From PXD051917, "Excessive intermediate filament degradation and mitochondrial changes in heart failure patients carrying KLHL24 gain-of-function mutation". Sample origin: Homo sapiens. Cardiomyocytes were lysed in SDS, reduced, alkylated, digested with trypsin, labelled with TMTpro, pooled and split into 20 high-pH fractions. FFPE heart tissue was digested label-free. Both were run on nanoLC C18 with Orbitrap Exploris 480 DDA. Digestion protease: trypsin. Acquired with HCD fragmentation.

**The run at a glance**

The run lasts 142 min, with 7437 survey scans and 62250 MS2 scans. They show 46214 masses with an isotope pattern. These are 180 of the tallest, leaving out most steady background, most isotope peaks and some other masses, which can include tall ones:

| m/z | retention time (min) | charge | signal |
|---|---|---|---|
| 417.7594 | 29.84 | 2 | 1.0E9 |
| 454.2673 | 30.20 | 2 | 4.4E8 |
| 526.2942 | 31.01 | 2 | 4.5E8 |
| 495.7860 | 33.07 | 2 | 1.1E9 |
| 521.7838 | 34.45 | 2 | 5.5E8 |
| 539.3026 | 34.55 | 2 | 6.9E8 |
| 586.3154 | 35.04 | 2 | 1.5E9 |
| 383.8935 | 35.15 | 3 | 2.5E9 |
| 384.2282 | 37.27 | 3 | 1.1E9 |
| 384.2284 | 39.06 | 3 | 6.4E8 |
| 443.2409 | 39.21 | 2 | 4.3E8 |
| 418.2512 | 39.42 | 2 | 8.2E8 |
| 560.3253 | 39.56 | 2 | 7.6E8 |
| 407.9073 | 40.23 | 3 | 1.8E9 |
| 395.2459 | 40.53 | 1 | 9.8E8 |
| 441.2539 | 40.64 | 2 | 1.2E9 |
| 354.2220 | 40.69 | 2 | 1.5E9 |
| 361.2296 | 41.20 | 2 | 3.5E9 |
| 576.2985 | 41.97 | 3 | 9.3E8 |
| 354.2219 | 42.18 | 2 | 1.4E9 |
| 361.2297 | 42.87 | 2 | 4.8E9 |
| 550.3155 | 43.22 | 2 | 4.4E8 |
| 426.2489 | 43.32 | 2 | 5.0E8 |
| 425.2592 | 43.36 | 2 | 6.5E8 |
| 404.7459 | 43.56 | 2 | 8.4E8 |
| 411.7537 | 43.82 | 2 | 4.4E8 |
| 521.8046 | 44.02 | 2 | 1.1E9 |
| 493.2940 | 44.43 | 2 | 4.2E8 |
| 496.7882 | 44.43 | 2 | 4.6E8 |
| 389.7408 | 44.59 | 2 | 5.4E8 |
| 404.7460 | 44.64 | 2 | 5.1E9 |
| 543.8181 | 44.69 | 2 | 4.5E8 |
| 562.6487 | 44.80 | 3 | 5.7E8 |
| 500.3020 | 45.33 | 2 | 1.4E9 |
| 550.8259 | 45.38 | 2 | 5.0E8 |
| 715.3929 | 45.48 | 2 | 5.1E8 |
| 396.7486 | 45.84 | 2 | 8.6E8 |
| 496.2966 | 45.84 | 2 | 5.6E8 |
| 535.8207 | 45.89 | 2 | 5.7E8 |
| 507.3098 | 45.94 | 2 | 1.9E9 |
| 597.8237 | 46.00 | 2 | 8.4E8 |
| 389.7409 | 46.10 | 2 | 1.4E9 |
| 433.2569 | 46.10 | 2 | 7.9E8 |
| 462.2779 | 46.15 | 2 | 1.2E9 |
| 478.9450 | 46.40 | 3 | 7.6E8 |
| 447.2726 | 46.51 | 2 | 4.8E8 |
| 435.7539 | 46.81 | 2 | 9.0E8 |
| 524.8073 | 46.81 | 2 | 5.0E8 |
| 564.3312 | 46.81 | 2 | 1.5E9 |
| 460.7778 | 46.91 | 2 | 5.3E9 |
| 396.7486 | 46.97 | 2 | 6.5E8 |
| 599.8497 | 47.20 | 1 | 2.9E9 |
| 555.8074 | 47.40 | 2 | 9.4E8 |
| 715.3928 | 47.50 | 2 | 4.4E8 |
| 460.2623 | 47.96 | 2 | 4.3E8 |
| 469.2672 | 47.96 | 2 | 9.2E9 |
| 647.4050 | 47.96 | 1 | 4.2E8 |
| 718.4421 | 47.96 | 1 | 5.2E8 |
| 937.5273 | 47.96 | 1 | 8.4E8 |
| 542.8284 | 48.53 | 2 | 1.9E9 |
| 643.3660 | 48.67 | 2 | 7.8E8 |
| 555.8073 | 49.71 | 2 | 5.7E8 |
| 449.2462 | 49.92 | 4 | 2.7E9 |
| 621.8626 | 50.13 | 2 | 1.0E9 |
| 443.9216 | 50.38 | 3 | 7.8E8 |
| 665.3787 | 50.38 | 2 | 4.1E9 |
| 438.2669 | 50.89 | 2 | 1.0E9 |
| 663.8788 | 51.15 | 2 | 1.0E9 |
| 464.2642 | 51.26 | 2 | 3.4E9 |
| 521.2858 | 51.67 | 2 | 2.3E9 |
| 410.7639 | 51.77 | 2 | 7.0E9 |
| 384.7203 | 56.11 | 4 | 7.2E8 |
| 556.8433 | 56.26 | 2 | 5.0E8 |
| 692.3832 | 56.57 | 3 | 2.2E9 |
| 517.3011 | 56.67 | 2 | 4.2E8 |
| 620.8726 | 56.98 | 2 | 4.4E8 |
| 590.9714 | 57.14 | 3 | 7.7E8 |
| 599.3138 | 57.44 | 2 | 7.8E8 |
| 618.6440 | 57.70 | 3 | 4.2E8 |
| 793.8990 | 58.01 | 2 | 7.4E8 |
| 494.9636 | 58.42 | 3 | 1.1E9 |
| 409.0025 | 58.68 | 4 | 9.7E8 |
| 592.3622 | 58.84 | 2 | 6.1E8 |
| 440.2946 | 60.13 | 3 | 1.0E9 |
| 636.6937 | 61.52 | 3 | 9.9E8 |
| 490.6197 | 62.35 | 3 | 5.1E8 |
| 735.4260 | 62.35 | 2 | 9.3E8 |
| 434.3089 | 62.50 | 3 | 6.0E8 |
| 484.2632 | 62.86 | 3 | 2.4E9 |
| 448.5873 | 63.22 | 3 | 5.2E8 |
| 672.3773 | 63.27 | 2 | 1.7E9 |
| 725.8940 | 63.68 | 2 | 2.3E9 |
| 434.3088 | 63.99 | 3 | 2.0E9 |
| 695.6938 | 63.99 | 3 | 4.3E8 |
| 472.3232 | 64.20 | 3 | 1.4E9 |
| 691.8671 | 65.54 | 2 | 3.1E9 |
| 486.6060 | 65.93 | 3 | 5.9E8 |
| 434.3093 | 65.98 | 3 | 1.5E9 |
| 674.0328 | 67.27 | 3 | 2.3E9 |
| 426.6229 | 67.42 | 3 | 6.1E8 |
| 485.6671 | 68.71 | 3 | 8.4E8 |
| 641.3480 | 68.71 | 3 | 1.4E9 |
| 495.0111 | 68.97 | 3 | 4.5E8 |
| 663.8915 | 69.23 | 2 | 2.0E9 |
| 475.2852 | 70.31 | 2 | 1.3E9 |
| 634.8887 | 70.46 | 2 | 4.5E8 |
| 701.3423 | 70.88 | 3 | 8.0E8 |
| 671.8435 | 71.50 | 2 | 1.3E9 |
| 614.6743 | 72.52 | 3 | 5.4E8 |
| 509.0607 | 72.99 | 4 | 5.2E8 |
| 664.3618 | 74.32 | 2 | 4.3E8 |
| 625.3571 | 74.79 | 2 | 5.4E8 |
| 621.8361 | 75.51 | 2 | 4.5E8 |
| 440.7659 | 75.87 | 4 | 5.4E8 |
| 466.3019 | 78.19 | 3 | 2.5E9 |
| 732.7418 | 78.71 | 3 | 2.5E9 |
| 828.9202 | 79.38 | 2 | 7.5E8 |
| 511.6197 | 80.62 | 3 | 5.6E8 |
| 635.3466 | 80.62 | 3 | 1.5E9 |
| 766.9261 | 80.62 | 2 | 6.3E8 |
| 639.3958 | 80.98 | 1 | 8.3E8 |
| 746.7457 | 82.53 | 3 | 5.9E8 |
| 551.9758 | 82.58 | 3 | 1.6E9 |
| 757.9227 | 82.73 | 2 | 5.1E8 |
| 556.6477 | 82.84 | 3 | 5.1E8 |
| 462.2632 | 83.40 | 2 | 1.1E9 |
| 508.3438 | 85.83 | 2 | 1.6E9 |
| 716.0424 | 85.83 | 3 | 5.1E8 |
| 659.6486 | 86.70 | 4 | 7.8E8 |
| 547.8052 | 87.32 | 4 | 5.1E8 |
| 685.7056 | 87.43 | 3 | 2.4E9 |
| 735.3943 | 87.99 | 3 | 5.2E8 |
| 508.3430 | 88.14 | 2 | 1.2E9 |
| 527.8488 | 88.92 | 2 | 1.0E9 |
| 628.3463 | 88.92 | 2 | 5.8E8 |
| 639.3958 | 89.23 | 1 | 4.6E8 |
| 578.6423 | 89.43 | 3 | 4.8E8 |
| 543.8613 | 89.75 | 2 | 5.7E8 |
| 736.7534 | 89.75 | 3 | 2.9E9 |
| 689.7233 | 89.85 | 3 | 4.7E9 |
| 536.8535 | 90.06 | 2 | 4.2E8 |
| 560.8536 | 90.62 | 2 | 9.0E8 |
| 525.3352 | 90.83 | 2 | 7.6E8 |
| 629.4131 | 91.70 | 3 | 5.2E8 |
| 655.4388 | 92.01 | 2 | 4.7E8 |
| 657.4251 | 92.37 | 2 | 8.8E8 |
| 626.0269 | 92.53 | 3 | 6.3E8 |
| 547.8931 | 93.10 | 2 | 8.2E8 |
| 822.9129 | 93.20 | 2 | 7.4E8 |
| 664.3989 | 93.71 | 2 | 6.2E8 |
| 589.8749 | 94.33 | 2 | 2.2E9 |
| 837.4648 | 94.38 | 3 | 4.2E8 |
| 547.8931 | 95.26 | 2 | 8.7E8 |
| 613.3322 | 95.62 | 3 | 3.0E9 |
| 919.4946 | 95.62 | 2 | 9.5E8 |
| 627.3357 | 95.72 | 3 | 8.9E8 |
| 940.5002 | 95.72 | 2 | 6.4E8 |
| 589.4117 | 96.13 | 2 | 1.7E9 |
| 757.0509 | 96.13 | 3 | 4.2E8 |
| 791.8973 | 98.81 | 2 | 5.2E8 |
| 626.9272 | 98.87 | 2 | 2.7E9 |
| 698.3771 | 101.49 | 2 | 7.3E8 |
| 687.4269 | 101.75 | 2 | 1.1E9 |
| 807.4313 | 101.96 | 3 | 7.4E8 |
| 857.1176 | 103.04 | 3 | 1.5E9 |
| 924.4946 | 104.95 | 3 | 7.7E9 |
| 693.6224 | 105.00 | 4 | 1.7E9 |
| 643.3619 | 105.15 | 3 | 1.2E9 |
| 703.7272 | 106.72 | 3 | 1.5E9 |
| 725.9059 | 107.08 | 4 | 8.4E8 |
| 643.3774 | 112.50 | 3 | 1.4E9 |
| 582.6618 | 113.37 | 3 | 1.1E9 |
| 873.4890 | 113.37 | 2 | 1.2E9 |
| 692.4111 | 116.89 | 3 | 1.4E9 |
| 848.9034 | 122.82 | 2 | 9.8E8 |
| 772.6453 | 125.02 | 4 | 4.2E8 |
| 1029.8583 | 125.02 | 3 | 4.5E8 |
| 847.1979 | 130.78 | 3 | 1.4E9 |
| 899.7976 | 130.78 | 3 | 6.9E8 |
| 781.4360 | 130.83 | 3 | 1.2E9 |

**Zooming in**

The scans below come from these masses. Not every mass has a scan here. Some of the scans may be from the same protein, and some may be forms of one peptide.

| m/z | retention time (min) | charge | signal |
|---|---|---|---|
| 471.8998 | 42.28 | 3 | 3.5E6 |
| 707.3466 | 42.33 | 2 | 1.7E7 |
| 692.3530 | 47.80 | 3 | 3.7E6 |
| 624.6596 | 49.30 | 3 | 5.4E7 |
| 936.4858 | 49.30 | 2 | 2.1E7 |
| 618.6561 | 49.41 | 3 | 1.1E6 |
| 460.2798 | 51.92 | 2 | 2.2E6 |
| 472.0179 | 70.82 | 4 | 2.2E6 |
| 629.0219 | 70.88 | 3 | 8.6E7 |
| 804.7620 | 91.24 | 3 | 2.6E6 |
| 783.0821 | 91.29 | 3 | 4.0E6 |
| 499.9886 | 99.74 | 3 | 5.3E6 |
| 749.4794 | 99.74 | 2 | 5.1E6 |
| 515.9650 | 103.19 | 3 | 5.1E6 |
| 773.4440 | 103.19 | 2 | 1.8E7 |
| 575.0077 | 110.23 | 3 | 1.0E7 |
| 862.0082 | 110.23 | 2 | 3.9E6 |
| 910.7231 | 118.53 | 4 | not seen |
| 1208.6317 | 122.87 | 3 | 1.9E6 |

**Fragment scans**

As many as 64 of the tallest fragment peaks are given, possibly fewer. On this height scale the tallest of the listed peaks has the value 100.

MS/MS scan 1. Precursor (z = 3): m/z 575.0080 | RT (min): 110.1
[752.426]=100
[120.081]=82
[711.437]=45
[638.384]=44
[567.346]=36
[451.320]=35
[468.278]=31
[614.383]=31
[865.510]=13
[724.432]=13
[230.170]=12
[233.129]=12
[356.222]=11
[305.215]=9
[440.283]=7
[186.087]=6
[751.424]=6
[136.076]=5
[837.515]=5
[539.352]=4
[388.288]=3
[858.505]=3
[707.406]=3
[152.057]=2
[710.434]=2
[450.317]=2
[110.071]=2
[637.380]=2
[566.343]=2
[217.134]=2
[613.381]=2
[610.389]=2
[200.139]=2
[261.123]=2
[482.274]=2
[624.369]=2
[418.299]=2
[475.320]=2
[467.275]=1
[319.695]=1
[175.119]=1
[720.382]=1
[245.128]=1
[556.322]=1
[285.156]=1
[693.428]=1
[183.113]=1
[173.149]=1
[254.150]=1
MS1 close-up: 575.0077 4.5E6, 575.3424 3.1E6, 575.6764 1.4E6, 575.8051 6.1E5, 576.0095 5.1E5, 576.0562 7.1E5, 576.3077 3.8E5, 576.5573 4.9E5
Identified fragments: [(451.320, "y1 +K(tmtpro)"), (614.383, "y2 +Y"), (711.437, "y3 +P"), (356.222, "y3++"), (858.505, "y4 +F"), (468.278, "b1 +(tmtpro)-Y"), (567.346, "b2 +V"), (638.384, "b3 +A"), (752.426, "b4 +N"), (865.510, "b5 +I"), (693.428, "y3-H2O"), (440.283, "a1"), (539.352, "a2"), (610.389, "a3"), (724.432, "a4"), (837.515, "a5"), (186.087, "internal-AN"), (217.134, "internal-FP-CO"), (233.129, "internal-PY-CO"), (245.128, "internal-FP"), (261.123, "internal-PY"), (285.156, "internal-VAN"), (120.081, "imm(F)"), (136.076, "imm(Y)"), (305.215, "intact tag")]
Potential peptides: {"(tmtpro)-YVANIFPYK(tmtpro)": 0.85, "(tmtpro)-YVANLFPYK(tmtpro)": 0.10}
The I/L forms fit the peaks equally well.

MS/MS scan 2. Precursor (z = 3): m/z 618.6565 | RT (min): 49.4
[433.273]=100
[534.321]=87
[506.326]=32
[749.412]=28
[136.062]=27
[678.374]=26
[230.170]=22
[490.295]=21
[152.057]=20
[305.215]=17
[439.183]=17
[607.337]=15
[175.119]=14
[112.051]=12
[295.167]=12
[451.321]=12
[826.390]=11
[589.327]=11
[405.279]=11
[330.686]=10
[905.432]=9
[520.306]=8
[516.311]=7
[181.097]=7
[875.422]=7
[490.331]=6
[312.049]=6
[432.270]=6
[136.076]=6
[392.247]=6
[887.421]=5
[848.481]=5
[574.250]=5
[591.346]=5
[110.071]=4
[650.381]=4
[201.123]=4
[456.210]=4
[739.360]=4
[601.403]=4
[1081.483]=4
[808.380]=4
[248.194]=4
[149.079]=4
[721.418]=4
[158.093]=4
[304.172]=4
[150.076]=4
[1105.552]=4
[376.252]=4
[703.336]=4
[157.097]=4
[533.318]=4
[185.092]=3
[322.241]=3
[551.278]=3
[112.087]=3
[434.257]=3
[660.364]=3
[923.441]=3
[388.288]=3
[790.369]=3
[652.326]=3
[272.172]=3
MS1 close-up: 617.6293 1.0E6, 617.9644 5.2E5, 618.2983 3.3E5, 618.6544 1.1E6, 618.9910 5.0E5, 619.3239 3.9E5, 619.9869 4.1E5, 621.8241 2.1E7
Identified fragments: -
Potential peptides: unassigned

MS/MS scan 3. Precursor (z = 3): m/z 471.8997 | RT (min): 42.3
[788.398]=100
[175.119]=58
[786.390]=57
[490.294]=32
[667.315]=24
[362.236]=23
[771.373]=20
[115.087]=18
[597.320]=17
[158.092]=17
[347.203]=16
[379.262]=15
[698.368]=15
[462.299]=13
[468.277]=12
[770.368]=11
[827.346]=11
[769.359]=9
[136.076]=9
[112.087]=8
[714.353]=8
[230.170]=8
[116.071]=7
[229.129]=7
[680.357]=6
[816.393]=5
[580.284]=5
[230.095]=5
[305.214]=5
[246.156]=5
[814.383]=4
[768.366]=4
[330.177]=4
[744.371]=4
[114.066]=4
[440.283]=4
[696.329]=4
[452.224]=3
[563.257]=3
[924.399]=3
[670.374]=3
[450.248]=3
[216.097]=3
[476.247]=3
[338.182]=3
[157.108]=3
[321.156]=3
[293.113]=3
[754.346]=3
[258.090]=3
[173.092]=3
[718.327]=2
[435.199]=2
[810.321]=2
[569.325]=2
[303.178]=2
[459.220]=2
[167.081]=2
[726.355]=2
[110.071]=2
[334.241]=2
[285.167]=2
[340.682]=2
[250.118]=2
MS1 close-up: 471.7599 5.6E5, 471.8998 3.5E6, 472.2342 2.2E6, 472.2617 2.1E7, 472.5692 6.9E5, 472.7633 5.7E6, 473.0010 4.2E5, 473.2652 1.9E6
Identified fragments: [(175.119, "y1 +R"), (338.182, "y2 +Y"), (452.224, "y3 +N"), (580.284, "y4 +Q"), (667.315, "y5 +S"), (827.346, "y6 +C(cam)"), (924.399, "y7 +P"), (362.236, "b1 +(tmtpro)-G"), (490.294, "b2 +Q"), (157.108, "y1-H2O"), (158.092, "y1-NH3"), (321.156, "y2-NH3"), (435.199, "y3-NH3"), (563.257, "y4-NH3"), (810.321, "y6-NH3"), (816.393, "b5-H2O"), (334.241, "a1"), (462.299, "a2"), (112.087, "imm(R-NH3)"), (136.076, "imm(Y)"), (305.214, "intact tag")]
Potential peptides: {"(tmtpro)-GQPC(cam)SQNYR": 0.99}

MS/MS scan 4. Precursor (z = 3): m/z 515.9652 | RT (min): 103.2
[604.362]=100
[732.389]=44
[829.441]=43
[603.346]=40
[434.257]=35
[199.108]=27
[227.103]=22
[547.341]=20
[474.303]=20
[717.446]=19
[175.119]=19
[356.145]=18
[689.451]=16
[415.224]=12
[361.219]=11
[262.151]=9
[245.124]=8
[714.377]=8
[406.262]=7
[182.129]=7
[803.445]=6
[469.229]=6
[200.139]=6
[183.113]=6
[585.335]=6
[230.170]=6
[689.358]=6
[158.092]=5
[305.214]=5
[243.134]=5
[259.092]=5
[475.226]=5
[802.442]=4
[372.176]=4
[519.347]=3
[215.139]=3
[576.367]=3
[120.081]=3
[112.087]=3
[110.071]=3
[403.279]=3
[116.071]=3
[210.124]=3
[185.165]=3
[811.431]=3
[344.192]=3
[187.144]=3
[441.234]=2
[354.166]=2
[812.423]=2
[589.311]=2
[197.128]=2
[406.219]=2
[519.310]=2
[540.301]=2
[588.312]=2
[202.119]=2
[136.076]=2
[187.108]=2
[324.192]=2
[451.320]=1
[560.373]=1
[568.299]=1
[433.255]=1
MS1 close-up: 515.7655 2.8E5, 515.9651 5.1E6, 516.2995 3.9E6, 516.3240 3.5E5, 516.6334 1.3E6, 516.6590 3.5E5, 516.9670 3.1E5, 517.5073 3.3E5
Identified fragments: [(175.119, "y1 +R"), (262.151, "y2 +S"), (361.219, "y3 +V"), (474.303, "y4 +L"), (603.346, "y5 +E"), (732.389, "y6 +E"), (829.441, "y7 +P"), (415.224, "y7++"), (434.257, "b1 +(tmtpro)-E"), (547.341, "b2 +L"), (604.362, "b3 +G"), (717.446, "b4 +L"), (158.092, "y1-NH3"), (245.124, "y2-NH3"), (344.192, "y3-NH3"), (585.335, "y5-H2O"), (714.377, "y6-H2O"), (811.431, "y7-H2O"), (406.219, "y7-H2O++"), (406.262, "a1"), (519.347, "a2"), (576.367, "a3"), (689.451, "a4"), (187.108, "internal-VS"), (199.108, "internal-PE-CO"), (215.139, "internal-EL-CO"), (227.103, "internal-PE"), (243.134, "internal-EL"), (259.092, "internal-EE"), (354.166, "internal-EEL-H2O"), (356.145, "internal-PEE"), (372.176, "internal-EEL"), (469.229, "internal-LPEE"), (568.299, "internal-PEELV"), (112.087, "imm(R-NH3)"), (305.214, "intact tag")]
Potential peptides: {"(tmtpro)-ELGLPEELVSR": 0.99}

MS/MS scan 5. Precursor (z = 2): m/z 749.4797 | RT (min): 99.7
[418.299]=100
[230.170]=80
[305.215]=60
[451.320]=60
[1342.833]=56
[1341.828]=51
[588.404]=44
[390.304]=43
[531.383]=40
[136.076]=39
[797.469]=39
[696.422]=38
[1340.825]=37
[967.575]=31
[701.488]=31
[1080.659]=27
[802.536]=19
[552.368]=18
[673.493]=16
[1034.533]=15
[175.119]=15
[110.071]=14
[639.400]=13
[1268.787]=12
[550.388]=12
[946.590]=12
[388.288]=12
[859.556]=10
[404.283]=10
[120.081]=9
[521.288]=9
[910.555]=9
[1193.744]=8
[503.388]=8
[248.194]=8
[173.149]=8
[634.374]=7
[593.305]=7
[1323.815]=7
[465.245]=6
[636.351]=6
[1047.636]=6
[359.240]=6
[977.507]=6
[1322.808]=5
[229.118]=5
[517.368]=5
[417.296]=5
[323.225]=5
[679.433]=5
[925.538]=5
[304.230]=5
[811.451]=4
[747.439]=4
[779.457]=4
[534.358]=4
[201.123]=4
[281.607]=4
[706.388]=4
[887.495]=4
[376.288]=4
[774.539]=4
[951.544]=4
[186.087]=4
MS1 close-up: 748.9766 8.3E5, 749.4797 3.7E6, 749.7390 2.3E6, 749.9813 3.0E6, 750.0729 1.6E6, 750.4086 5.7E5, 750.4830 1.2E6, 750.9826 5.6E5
Identified fragments: [(451.320, "y1 +K(tmtpro)"), (552.368, "y2 +T"), (639.400, "y3 +S"), (696.422, "y4 +G"), (797.469, "y5 +T"), (910.555, "y6 +L"), (967.575, "y7 +G"), (1080.659, "y8 +L"), (418.299, "b1 +(tmtpro)-L"), (531.383, "b2 +L"), (588.404, "b3 +G"), (701.488, "b4 +L"), (802.536, "b5 +T"), (859.556, "b6 +G"), (946.590, "b7 +S"), (1047.636, "b8 +T"), (534.358, "y2-H2O"), (779.457, "y5-H2O"), (390.304, "a1"), (503.388, "a2"), (673.493, "a4"), (774.539, "a5"), (305.215, "intact tag")]
Potential peptides: {"(tmtpro)-LLGLTGSTK(tmtpro)": 0.99}
Probably co-isolated: (tmtpro)-TDLDLDGYVSGQEVK(tmtpro) (3+, m/z 749.74): b2 521.288, y2 550.388, b3 634.374, y3 679.433, y6 951.544, b6 977.507, b7 1034.533

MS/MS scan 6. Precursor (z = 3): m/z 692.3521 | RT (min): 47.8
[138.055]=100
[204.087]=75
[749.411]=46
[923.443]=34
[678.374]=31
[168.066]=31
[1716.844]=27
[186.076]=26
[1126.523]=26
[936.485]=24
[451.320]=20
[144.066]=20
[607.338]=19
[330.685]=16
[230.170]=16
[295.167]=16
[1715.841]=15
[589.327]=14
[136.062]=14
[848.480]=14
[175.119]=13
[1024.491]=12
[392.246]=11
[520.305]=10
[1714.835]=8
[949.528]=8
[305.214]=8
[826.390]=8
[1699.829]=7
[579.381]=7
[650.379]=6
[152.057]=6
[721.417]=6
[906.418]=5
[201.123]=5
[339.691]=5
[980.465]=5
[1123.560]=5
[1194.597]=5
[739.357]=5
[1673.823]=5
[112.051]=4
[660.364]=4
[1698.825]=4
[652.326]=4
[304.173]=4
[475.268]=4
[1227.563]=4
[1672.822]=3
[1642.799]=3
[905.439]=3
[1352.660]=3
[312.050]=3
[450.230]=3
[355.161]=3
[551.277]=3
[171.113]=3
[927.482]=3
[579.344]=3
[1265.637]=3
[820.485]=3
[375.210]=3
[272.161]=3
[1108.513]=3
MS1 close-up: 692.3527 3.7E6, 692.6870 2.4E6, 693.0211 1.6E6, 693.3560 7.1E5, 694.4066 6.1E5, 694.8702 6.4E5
Identified fragments: [(175.119, "y1 +R"), (450.230, "y4 +SST"), (551.277, "y5 +T"), (652.326, "y6 +T"), (739.357, "y7 +S"), (826.390, "y8 +S"), (923.443, "y9 +P"), (1024.491, "y10 +T"), (1123.560, "y11 +V"), (1194.597, "y12 +A"), (1265.637, "y13 +A"), (1352.660, "y14 +S"), (392.246, "b1 +(tmtpro)-S"), (520.305, "b2 +Q"), (607.338, "b3 +S"), (678.374, "b4 +A"), (749.411, "b5 +A"), (848.480, "b6 +V"), (949.528, "b7 +T"), (905.439, "y9-H2O"), (906.418, "y9-NH3"), (589.327, "b3-H2O"), (660.364, "b4-H2O"), (579.344, "a3"), (650.379, "a4"), (721.417, "a5"), (820.485, "a6"), (138.055, "HexNAc fragment"), (144.066, "HexNAc fragment"), (168.066, "HexNAc-2H2O"), (186.076, "HexNAc-H2O"), (204.087, "HexNAc"), (936.485, "Y0++"), (171.113, "internal-AV"), (201.123, "internal-VT"), (272.161, "internal-AVT"), (305.214, "intact tag")]
Potential peptides: {"(tmtpro)-SQSAAVTPSSTTSSTR plus O-linked sugar of composition HexNAc1 (+203.079 Da), site not determined": 0.90}

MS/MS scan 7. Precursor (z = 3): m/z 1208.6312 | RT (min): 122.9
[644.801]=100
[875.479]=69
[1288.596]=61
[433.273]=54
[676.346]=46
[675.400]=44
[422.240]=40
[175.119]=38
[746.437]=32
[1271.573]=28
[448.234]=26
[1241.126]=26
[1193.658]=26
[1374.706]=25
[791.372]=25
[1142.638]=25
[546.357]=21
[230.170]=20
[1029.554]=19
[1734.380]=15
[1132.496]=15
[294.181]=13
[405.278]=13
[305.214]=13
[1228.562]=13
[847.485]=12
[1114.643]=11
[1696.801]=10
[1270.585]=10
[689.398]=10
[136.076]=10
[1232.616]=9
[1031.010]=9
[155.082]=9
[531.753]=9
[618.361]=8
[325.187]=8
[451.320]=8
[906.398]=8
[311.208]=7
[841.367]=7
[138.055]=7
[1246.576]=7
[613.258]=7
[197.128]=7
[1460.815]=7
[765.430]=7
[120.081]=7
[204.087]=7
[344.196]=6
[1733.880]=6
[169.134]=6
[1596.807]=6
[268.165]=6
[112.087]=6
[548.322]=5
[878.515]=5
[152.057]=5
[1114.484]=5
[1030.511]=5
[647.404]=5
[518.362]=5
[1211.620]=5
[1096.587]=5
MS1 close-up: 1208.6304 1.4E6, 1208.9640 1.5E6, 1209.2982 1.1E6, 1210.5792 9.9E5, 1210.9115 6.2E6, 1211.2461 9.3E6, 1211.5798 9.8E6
Identified fragments: [(175.119, "y1 +R"), (448.234, "y4 +AMA"), (676.346, "y6 +VE"), (791.372, "y7 +D"), (906.398, "y8 +D"), (531.753, "y9++ +R"), (1288.596, "y11 +PE"), (644.801, "y11++"), (1030.511, "y18++"), (1241.126, "y22++"), (1374.706, "y25++ +PGL"), (433.273, "b1 +(tmtpro)-Q"), (546.357, "b2 +L"), (675.400, "b3 +E"), (746.437, "b4 +A"), (875.479, "b5 +E"), (1029.554, "b7 +PG"), (1142.638, "b8 +L"), (1270.585, "y11-H2O"), (1271.573, "y11-NH3"), (1232.616, "y22-NH3++"), (405.278, "a1"), (518.362, "a2"), (647.404, "a3"), (847.485, "a5"), (1114.643, "a8"), (155.082, "internal-PG"), (169.134, "internal-PV-CO"), (197.128, "internal-PV"), (268.165, "internal-PGL"), (294.181, "internal-PPV"), (325.187, "internal-PVQ"), (344.196, "internal-PVF"), (422.240, "internal-PPVQ"), (613.258, "internal-PERDD"), (618.361, "internal-PPVQPV"), (112.087, "imm(R-NH3)"), (120.081, "imm(F)"), (305.214, "intact tag"), (1031.010, "y18++ isotope")]
Potential peptides: {"(tmtpro)-QLEAEPGLPPVQPVFITVDPERDDVEAMAR via the M+1 peak": 0.99}

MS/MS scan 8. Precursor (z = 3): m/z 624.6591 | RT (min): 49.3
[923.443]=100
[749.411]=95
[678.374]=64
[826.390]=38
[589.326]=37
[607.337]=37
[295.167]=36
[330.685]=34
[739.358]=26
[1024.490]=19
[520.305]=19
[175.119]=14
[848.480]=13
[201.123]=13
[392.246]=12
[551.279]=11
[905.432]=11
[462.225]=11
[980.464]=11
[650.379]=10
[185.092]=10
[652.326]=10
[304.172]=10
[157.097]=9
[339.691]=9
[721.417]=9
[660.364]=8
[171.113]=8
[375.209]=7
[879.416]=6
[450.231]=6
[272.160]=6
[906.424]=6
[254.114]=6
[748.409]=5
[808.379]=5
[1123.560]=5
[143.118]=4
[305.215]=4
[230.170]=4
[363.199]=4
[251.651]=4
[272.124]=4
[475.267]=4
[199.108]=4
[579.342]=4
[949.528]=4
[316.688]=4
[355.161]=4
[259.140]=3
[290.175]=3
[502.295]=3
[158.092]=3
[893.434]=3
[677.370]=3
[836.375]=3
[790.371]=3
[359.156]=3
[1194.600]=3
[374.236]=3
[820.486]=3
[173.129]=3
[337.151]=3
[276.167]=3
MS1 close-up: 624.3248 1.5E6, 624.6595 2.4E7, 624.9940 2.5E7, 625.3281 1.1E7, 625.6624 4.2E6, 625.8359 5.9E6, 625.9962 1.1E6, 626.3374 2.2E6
Identified fragments: [(175.119, "y1 +R"), (276.167, "y2 +T"), (363.199, "y3 +S"), (450.231, "y4 +S"), (551.279, "y5 +T"), (652.326, "y6 +T"), (739.358, "y7 +S"), (826.390, "y8 +S"), (923.443, "y9 +P"), (462.225, "y9++"), (1024.490, "y10 +T"), (1123.560, "y11 +V"), (1194.600, "y12 +A"), (392.246, "b1 +(tmtpro)-S"), (520.305, "b2 +Q"), (607.337, "b3 +S"), (678.374, "b4 +A"), (749.411, "b5 +A"), (848.480, "b6 +V"), (949.528, "b7 +T"), (158.092, "y1-NH3"), (259.140, "y2-NH3"), (808.379, "y8-H2O"), (905.432, "y9-H2O"), (906.424, "y9-NH3"), (502.295, "b2-H2O"), (589.326, "b3-H2O"), (660.364, "b4-H2O"), (579.342, "a3"), (650.379, "a4"), (721.417, "a5"), (820.486, "a6"), (143.118, "internal-AV-CO"), (157.097, "internal-PS-CO"), (171.113, "internal-AV"), (173.129, "internal-VT-CO"), (185.092, "internal-PS"), (199.108, "internal-TP"), (201.123, "internal-VT"), (254.114, "internal-PSS-H2O"), (272.124, "internal-PSS"), (272.160, "internal-AVT"), (305.215, "intact tag")]
Potential peptides: {"(tmtpro)-SQSAAVTPSSTTSSTR": 0.99}

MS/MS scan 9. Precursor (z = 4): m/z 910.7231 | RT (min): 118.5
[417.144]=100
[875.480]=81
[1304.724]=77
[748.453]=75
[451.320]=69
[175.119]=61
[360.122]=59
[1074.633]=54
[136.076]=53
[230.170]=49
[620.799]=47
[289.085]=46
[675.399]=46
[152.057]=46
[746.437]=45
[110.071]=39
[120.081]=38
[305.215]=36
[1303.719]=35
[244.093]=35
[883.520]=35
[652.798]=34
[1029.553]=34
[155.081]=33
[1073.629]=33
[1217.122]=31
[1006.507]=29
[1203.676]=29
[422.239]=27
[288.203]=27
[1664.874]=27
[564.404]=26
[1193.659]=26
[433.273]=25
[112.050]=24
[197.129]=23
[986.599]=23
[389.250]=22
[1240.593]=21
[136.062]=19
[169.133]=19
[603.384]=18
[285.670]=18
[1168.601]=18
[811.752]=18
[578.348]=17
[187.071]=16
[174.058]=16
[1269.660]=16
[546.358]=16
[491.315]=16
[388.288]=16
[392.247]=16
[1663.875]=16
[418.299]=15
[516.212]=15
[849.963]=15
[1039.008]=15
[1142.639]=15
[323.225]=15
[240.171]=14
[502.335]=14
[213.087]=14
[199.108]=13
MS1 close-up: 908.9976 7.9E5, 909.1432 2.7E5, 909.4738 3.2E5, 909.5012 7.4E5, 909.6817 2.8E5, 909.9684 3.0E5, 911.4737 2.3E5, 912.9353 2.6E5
Identified fragments: [(175.119, "y1 +R"), (652.798, "y11++"), (433.273, "b1 +(tmtpro)-Q"), (546.358, "b2 +L"), (675.399, "b3 +E"), (746.437, "b4 +A"), (875.480, "b5 +E"), (1029.553, "b7 +PG"), (1142.639, "b8 +L"), (1240.593, "y11-CH4SO"), (620.799, "y11-CH4SO++"), (422.239, "internal-PPVQ"), (120.081, "imm(F)"), (305.215, "intact tag")]
Potential peptides: {"(tmtpro)-QLEAEPGLPPVQPVFITVDPERDDVEAM(ox)AR via the M+1 peak": 0.75, "(tmtpro)-QLEAEPGLPPVQPVFITVDP(ox)ERDDVEAMAR via the M+1 peak": 0.15}
Same sequence; the site is what is uncertain.

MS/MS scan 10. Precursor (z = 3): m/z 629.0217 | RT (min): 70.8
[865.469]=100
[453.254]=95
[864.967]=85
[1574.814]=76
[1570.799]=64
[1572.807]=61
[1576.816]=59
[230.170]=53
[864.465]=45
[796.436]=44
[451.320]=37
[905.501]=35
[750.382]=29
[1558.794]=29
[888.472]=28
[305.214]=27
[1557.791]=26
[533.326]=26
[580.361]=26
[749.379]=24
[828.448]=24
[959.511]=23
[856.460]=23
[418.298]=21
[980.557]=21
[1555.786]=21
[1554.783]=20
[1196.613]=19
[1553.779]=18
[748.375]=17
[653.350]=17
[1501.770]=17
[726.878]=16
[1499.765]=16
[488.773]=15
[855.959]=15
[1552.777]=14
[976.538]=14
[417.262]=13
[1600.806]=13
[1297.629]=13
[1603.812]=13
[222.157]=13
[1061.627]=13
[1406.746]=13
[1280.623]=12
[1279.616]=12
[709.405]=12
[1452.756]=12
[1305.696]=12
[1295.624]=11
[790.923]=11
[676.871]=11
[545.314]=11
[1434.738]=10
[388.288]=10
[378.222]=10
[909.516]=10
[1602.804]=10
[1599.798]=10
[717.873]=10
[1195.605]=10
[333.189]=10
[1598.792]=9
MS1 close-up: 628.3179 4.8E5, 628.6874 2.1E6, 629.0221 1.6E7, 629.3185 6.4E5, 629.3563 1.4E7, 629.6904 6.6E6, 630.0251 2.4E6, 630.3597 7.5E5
Identified fragments: [(451.320, "y1 +K(tmtpro)"), (580.361, "y2 +E"), (709.405, "y3 +E"), (796.436, "y4 +S"), (909.516, "y5 +I"), (980.557, "y6 +A"), (676.871, "y9++ +RTD"), (418.298, "b1 +(tmtpro)-I"), (533.326, "b2 +D"), (905.501, "b5 +RTD"), (453.254, "b5++"), (976.538, "b6 +A"), (488.773, "b6++"), (545.314, "b7++ +I"), (1305.696, "b9 +SE"), (653.350, "b9++"), (1434.738, "b10 +E"), (717.873, "b10++"), (888.472, "b5-NH3"), (959.511, "b6-NH3"), (1406.746, "a10"), (305.214, "intact tag")]
Potential peptides: {"(tmtpro)-IDRTDAISEEK(tmtpro)": 0.99}

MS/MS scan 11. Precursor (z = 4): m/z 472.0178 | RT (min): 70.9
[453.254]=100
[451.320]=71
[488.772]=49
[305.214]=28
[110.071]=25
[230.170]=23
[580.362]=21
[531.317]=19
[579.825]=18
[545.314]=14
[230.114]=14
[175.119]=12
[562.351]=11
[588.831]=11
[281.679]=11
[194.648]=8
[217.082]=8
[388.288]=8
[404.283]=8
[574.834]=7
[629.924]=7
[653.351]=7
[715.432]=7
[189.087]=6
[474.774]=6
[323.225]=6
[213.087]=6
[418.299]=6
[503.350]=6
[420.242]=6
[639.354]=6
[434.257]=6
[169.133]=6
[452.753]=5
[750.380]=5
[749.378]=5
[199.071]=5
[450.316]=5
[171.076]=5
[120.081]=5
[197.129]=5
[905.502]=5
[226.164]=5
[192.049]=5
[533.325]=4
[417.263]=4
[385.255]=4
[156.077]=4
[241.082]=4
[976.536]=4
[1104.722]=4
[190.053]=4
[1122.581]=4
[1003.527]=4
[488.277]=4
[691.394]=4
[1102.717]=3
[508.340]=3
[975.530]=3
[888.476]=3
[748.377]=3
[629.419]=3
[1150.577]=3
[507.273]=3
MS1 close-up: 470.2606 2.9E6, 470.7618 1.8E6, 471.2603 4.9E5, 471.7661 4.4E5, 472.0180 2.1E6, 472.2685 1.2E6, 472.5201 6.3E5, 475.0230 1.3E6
Same neutral mass as scan 10, at another charge and at about the same time. Shared peaks include scan 10's b5, b5++, b6, b6++, b7++, b9++, y1 and y2.
Identified fragments: [(451.320, "y1 +K(tmtpro)"), (226.164, "y1++"), (580.362, "y2 +E"), (418.299, "b1 +(tmtpro)-I"), (533.325, "b2 +D"), (905.502, "b5 +RTD"), (453.254, "b5++"), (976.536, "b6 +A"), (488.772, "b6++"), (545.314, "b7++ +I"), (588.831, "b8++ +S"), (653.351, "b9++ +E"), (562.351, "y2-H2O"), (281.679, "y2-H2O++"), (691.394, "y3-H2O"), (888.476, "b5-NH3"), (579.825, "b8-H2O++"), (189.087, "internal-TD-CO"), (199.071, "internal-TD-H2O"), (217.082, "internal-TD"), (305.214, "intact tag")]
Potential peptides: {"(tmtpro)-IDRTDAISEEK(tmtpro)": 0.99}

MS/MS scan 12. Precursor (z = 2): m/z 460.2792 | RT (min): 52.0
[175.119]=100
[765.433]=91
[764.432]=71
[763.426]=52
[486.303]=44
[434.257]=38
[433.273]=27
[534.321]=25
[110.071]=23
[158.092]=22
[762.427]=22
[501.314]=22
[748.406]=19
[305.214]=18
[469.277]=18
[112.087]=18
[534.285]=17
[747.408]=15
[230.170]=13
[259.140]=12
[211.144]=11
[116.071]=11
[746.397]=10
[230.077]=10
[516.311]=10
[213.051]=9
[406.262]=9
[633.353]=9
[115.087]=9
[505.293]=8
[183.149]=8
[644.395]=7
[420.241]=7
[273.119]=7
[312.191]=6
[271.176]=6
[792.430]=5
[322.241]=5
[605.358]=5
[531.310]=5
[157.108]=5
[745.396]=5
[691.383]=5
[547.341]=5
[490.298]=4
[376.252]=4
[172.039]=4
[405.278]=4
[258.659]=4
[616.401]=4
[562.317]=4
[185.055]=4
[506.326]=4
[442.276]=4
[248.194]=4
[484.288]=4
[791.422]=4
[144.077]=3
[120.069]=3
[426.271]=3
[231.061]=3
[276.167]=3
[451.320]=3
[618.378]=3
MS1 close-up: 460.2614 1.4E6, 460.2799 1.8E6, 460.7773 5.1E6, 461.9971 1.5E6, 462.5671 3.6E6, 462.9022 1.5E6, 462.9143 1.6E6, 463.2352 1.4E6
Identified fragments: -
Potential peptides: no confident match

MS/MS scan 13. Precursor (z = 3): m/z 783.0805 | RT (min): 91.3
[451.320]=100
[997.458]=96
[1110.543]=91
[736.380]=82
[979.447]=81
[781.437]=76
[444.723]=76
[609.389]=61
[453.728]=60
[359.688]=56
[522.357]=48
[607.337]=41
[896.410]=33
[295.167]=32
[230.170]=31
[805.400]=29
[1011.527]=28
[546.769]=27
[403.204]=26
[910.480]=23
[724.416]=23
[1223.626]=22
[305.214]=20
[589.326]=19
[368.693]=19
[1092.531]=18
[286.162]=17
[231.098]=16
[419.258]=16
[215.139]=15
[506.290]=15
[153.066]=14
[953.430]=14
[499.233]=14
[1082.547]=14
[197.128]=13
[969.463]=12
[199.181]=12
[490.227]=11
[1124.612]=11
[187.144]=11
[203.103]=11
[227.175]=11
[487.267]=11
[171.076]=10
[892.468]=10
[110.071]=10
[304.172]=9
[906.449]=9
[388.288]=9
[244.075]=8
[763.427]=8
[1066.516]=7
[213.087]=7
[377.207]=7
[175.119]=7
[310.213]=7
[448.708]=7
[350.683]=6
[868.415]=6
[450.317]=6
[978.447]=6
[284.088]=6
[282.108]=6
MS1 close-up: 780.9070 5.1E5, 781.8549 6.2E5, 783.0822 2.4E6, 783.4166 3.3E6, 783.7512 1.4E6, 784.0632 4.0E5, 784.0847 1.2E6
Identified fragments: [(451.320, "y1 +K(tmtpro)"), (522.357, "y2 +A"), (609.389, "y3 +S"), (724.416, "y4 +D"), (781.437, "y5 +G"), (910.480, "y6 +E"), (1011.527, "y7 +T"), (1124.612, "y8 +L"), (419.258, "b1 +(tmtpro)-N"), (506.290, "b2 +S"), (607.337, "b3 +T"), (736.380, "b4 +E"), (896.410, "b5 +C(cam)"), (997.458, "b6 +T"), (1110.543, "b7 +L"), (1223.626, "b8 +I"), (763.427, "y5-H2O"), (892.468, "y6-H2O"), (589.326, "b3-H2O"), (979.447, "b6-H2O"), (1092.531, "b7-H2O"), (868.415, "a5"), (969.463, "a6"), (1082.547, "a7"), (187.144, "internal-TL-CO"), (197.128, "internal-TL-H2O"), (199.181, "internal-LI-CO"), (203.103, "internal-TE-CO"), (213.087, "internal-TE-H2O"), (215.139, "internal-TL"), (227.175, "internal-LI"), (231.098, "internal-TE"), (305.214, "intact tag")]
Potential peptides: {"(tmtpro)-NSTEC(cam)TLILTEGDSAK(tmtpro)": 0.99}

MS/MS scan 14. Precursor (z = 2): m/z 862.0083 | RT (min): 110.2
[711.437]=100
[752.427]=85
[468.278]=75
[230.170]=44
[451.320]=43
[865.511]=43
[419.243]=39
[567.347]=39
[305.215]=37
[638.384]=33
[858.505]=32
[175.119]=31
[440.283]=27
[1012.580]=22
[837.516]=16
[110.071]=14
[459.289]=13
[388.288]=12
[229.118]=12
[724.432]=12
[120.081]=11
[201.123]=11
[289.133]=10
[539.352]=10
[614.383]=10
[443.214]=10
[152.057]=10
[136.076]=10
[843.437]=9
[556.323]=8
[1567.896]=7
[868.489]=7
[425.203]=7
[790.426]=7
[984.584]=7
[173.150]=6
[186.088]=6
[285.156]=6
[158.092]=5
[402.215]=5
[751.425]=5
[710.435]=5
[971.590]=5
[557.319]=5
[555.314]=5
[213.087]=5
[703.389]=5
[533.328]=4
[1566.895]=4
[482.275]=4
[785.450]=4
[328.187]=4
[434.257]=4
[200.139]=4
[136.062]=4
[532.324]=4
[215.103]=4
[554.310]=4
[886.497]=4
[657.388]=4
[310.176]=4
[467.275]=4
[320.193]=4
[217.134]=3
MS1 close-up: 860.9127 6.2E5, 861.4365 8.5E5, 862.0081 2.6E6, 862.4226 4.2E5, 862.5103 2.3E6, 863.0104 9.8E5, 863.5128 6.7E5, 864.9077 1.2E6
Same neutral mass as scan 1, at another charge and at about the same time. Shared peaks include that scan's b2, b3, b4, b5, y1, y2, y3 and y4.
Identified fragments: [(451.320, "y1 +K(tmtpro)"), (614.383, "y2 +Y"), (711.437, "y3 +P"), (858.505, "y4 +F"), (971.590, "y5 +I"), (468.278, "b1 +(tmtpro)-Y"), (567.347, "b2 +V"), (638.384, "b3 +A"), (752.427, "b4 +N"), (865.511, "b5 +I"), (1012.580, "b6 +F"), (440.283, "a1"), (539.352, "a2"), (724.432, "a4"), (837.516, "a5"), (984.584, "a6"), (158.092, "internal-AN-CO"), (186.088, "internal-AN"), (285.156, "internal-VAN"), (120.081, "imm(F)"), (136.076, "imm(Y)"), (305.215, "intact tag")]
Potential peptides: {"(tmtpro)-YVANIFPYK(tmtpro)": 0.85, "(tmtpro)-YVANLFPYK(tmtpro)": 0.10}
The I/L forms fit the peaks equally well.

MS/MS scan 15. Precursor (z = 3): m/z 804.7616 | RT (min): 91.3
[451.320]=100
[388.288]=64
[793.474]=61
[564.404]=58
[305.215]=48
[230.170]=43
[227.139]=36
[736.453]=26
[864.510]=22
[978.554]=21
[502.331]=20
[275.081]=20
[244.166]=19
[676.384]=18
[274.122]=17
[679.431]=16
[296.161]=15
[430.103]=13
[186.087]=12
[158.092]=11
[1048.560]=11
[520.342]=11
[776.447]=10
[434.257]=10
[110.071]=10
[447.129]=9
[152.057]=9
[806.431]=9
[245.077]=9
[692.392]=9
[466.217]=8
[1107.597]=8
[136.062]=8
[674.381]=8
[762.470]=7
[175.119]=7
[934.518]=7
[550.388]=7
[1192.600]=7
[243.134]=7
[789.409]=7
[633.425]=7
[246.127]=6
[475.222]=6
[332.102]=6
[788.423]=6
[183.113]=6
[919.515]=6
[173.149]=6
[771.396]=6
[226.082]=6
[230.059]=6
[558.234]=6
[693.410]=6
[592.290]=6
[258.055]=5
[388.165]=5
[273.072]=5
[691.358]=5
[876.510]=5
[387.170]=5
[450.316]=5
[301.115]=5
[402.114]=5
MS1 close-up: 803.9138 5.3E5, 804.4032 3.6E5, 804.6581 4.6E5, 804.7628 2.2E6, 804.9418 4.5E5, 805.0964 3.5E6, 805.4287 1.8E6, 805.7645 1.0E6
Identified fragments: [(451.320, "y1 +K(tmtpro)"), (564.404, "y2 +L"), (679.431, "y3 +D"), (736.453, "y4 +G"), (793.474, "y5 +G"), (864.510, "y6 +A"), (978.554, "y7 +N"), (1107.597, "y8 +E"), (227.139, "b2 +(ac)-AL"), (387.170, "b3 +C(cam)"), (558.234, "b5 +NG"), (1192.600, "b8 +DSK(tmtpro)"), (776.447, "y5-NH3"), (919.515, "y12-NH3++"), (158.092, "internal-NA-CO"), (186.087, "internal-NA"), (243.134, "internal-LE"), (246.127, "internal-LC(cam)-CO"), (274.122, "internal-LC(cam)"), (275.081, "internal-C(cam)N"), (301.115, "internal-AGGD"), (332.102, "internal-C(cam)NG"), (388.165, "internal-LC(cam)N"), (447.129, "internal-C(cam)NGD"), (502.331, "internal-SK(tmtpro)-H2O"), (520.342, "internal-SK(tmtpro)"), (633.425, "internal-SK(tmtpro)L"), (692.392, "internal-GDSK(tmtpro)"), (762.470, "internal-SK(tmtpro)LE"), (305.215, "intact tag")]
Potential peptides: {"(ac)-ALC(cam)NGDSK(tmtpro)LENAGGDLK(tmtpro)": 0.99}

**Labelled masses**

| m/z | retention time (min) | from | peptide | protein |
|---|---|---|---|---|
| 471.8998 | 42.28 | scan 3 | (tmtpro)-GQPC(cam)SQNYR | PPA2 |
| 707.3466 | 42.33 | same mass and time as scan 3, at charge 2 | (tmtpro)-GQPC(cam)SQNYR | PPA2 |
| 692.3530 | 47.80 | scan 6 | (tmtpro)-SQSAAVTPSSTTSSTR and O-linked sugar of composition HexNAc1 (+203.079 Da), position not fixed by the fragments | ADRM1 |
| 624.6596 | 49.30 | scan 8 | (tmtpro)-SQSAAVTPSSTTSSTR | ADRM1 |
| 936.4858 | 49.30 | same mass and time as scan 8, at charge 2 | (tmtpro)-SQSAAVTPSSTTSSTR | ADRM1 |
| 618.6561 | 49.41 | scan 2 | unknown | - |
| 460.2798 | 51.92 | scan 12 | unknown | - |
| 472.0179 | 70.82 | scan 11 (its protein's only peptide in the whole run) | (tmtpro)-IDRTDAISEEK(tmtpro) | SAR1A (rests on one peptide) |
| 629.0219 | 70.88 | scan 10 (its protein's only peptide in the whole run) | (tmtpro)-IDRTDAISEEK(tmtpro) | SAR1A (rests on one peptide) |
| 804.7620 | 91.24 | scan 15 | (ac)-ALC(cam)NGDSK(tmtpro)LENAGGDLK(tmtpro) | GMPS |
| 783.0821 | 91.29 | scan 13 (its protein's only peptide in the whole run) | (tmtpro)-NSTEC(cam)TLILTEGDSAK(tmtpro) | TOP2A (rests on one peptide) |
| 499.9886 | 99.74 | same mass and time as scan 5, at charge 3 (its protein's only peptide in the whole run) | (tmtpro)-LLGLTGSTK(tmtpro) | SCO2 (rests on one peptide) |
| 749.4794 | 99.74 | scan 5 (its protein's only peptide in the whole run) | (tmtpro)-LLGLTGSTK(tmtpro) | SCO2 (rests on one peptide) |
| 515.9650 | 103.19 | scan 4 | (tmtpro)-ELGLPEELVSR | GMPS |
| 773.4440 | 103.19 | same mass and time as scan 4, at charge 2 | (tmtpro)-ELGLPEELVSR | GMPS |
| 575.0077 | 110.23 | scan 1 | (tmtpro)-YVANIFPYK(tmtpro) | PPA2 (or a close relative) |
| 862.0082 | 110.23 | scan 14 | (tmtpro)-YVANIFPYK(tmtpro) | PPA2 (or a close relative) |
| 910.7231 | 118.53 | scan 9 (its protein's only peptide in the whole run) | (tmtpro)-QLEAEPGLPPVQPVFITVDPERDDVEAM(ox)AR via the M+1 peak (site uncertain) | SCO2 (rests on one peptide) |
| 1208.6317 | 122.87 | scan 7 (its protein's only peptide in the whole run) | (tmtpro)-QLEAEPGLPPVQPVFITVDPERDDVEAMAR via the M+1 peak | SCO2 (rests on one peptide) |

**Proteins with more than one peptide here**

- Scans 1, 3 and 14: 2 peptides of Inorganic pyrophosphatase 2, mitochondrial (PPA2, Q9H2U2). These scans cover residues 41-49 and 128-136 of its 334 residues. 1 of the peptides could also come from a close relative.
- Scans 4 and 15: 2 peptides of GMP synthase [glutamine-hydrolyzing] (GMPS, P49915). These scans cover residues 2-18 and 425-435 of its 693 residues.
- Scans 5, 7 and 9: 2 peptides of Protein SCO2 homolog, mitochondrial (SCO2, O43819). These scans cover residues 150-179 and 188-196 of its 266 residues.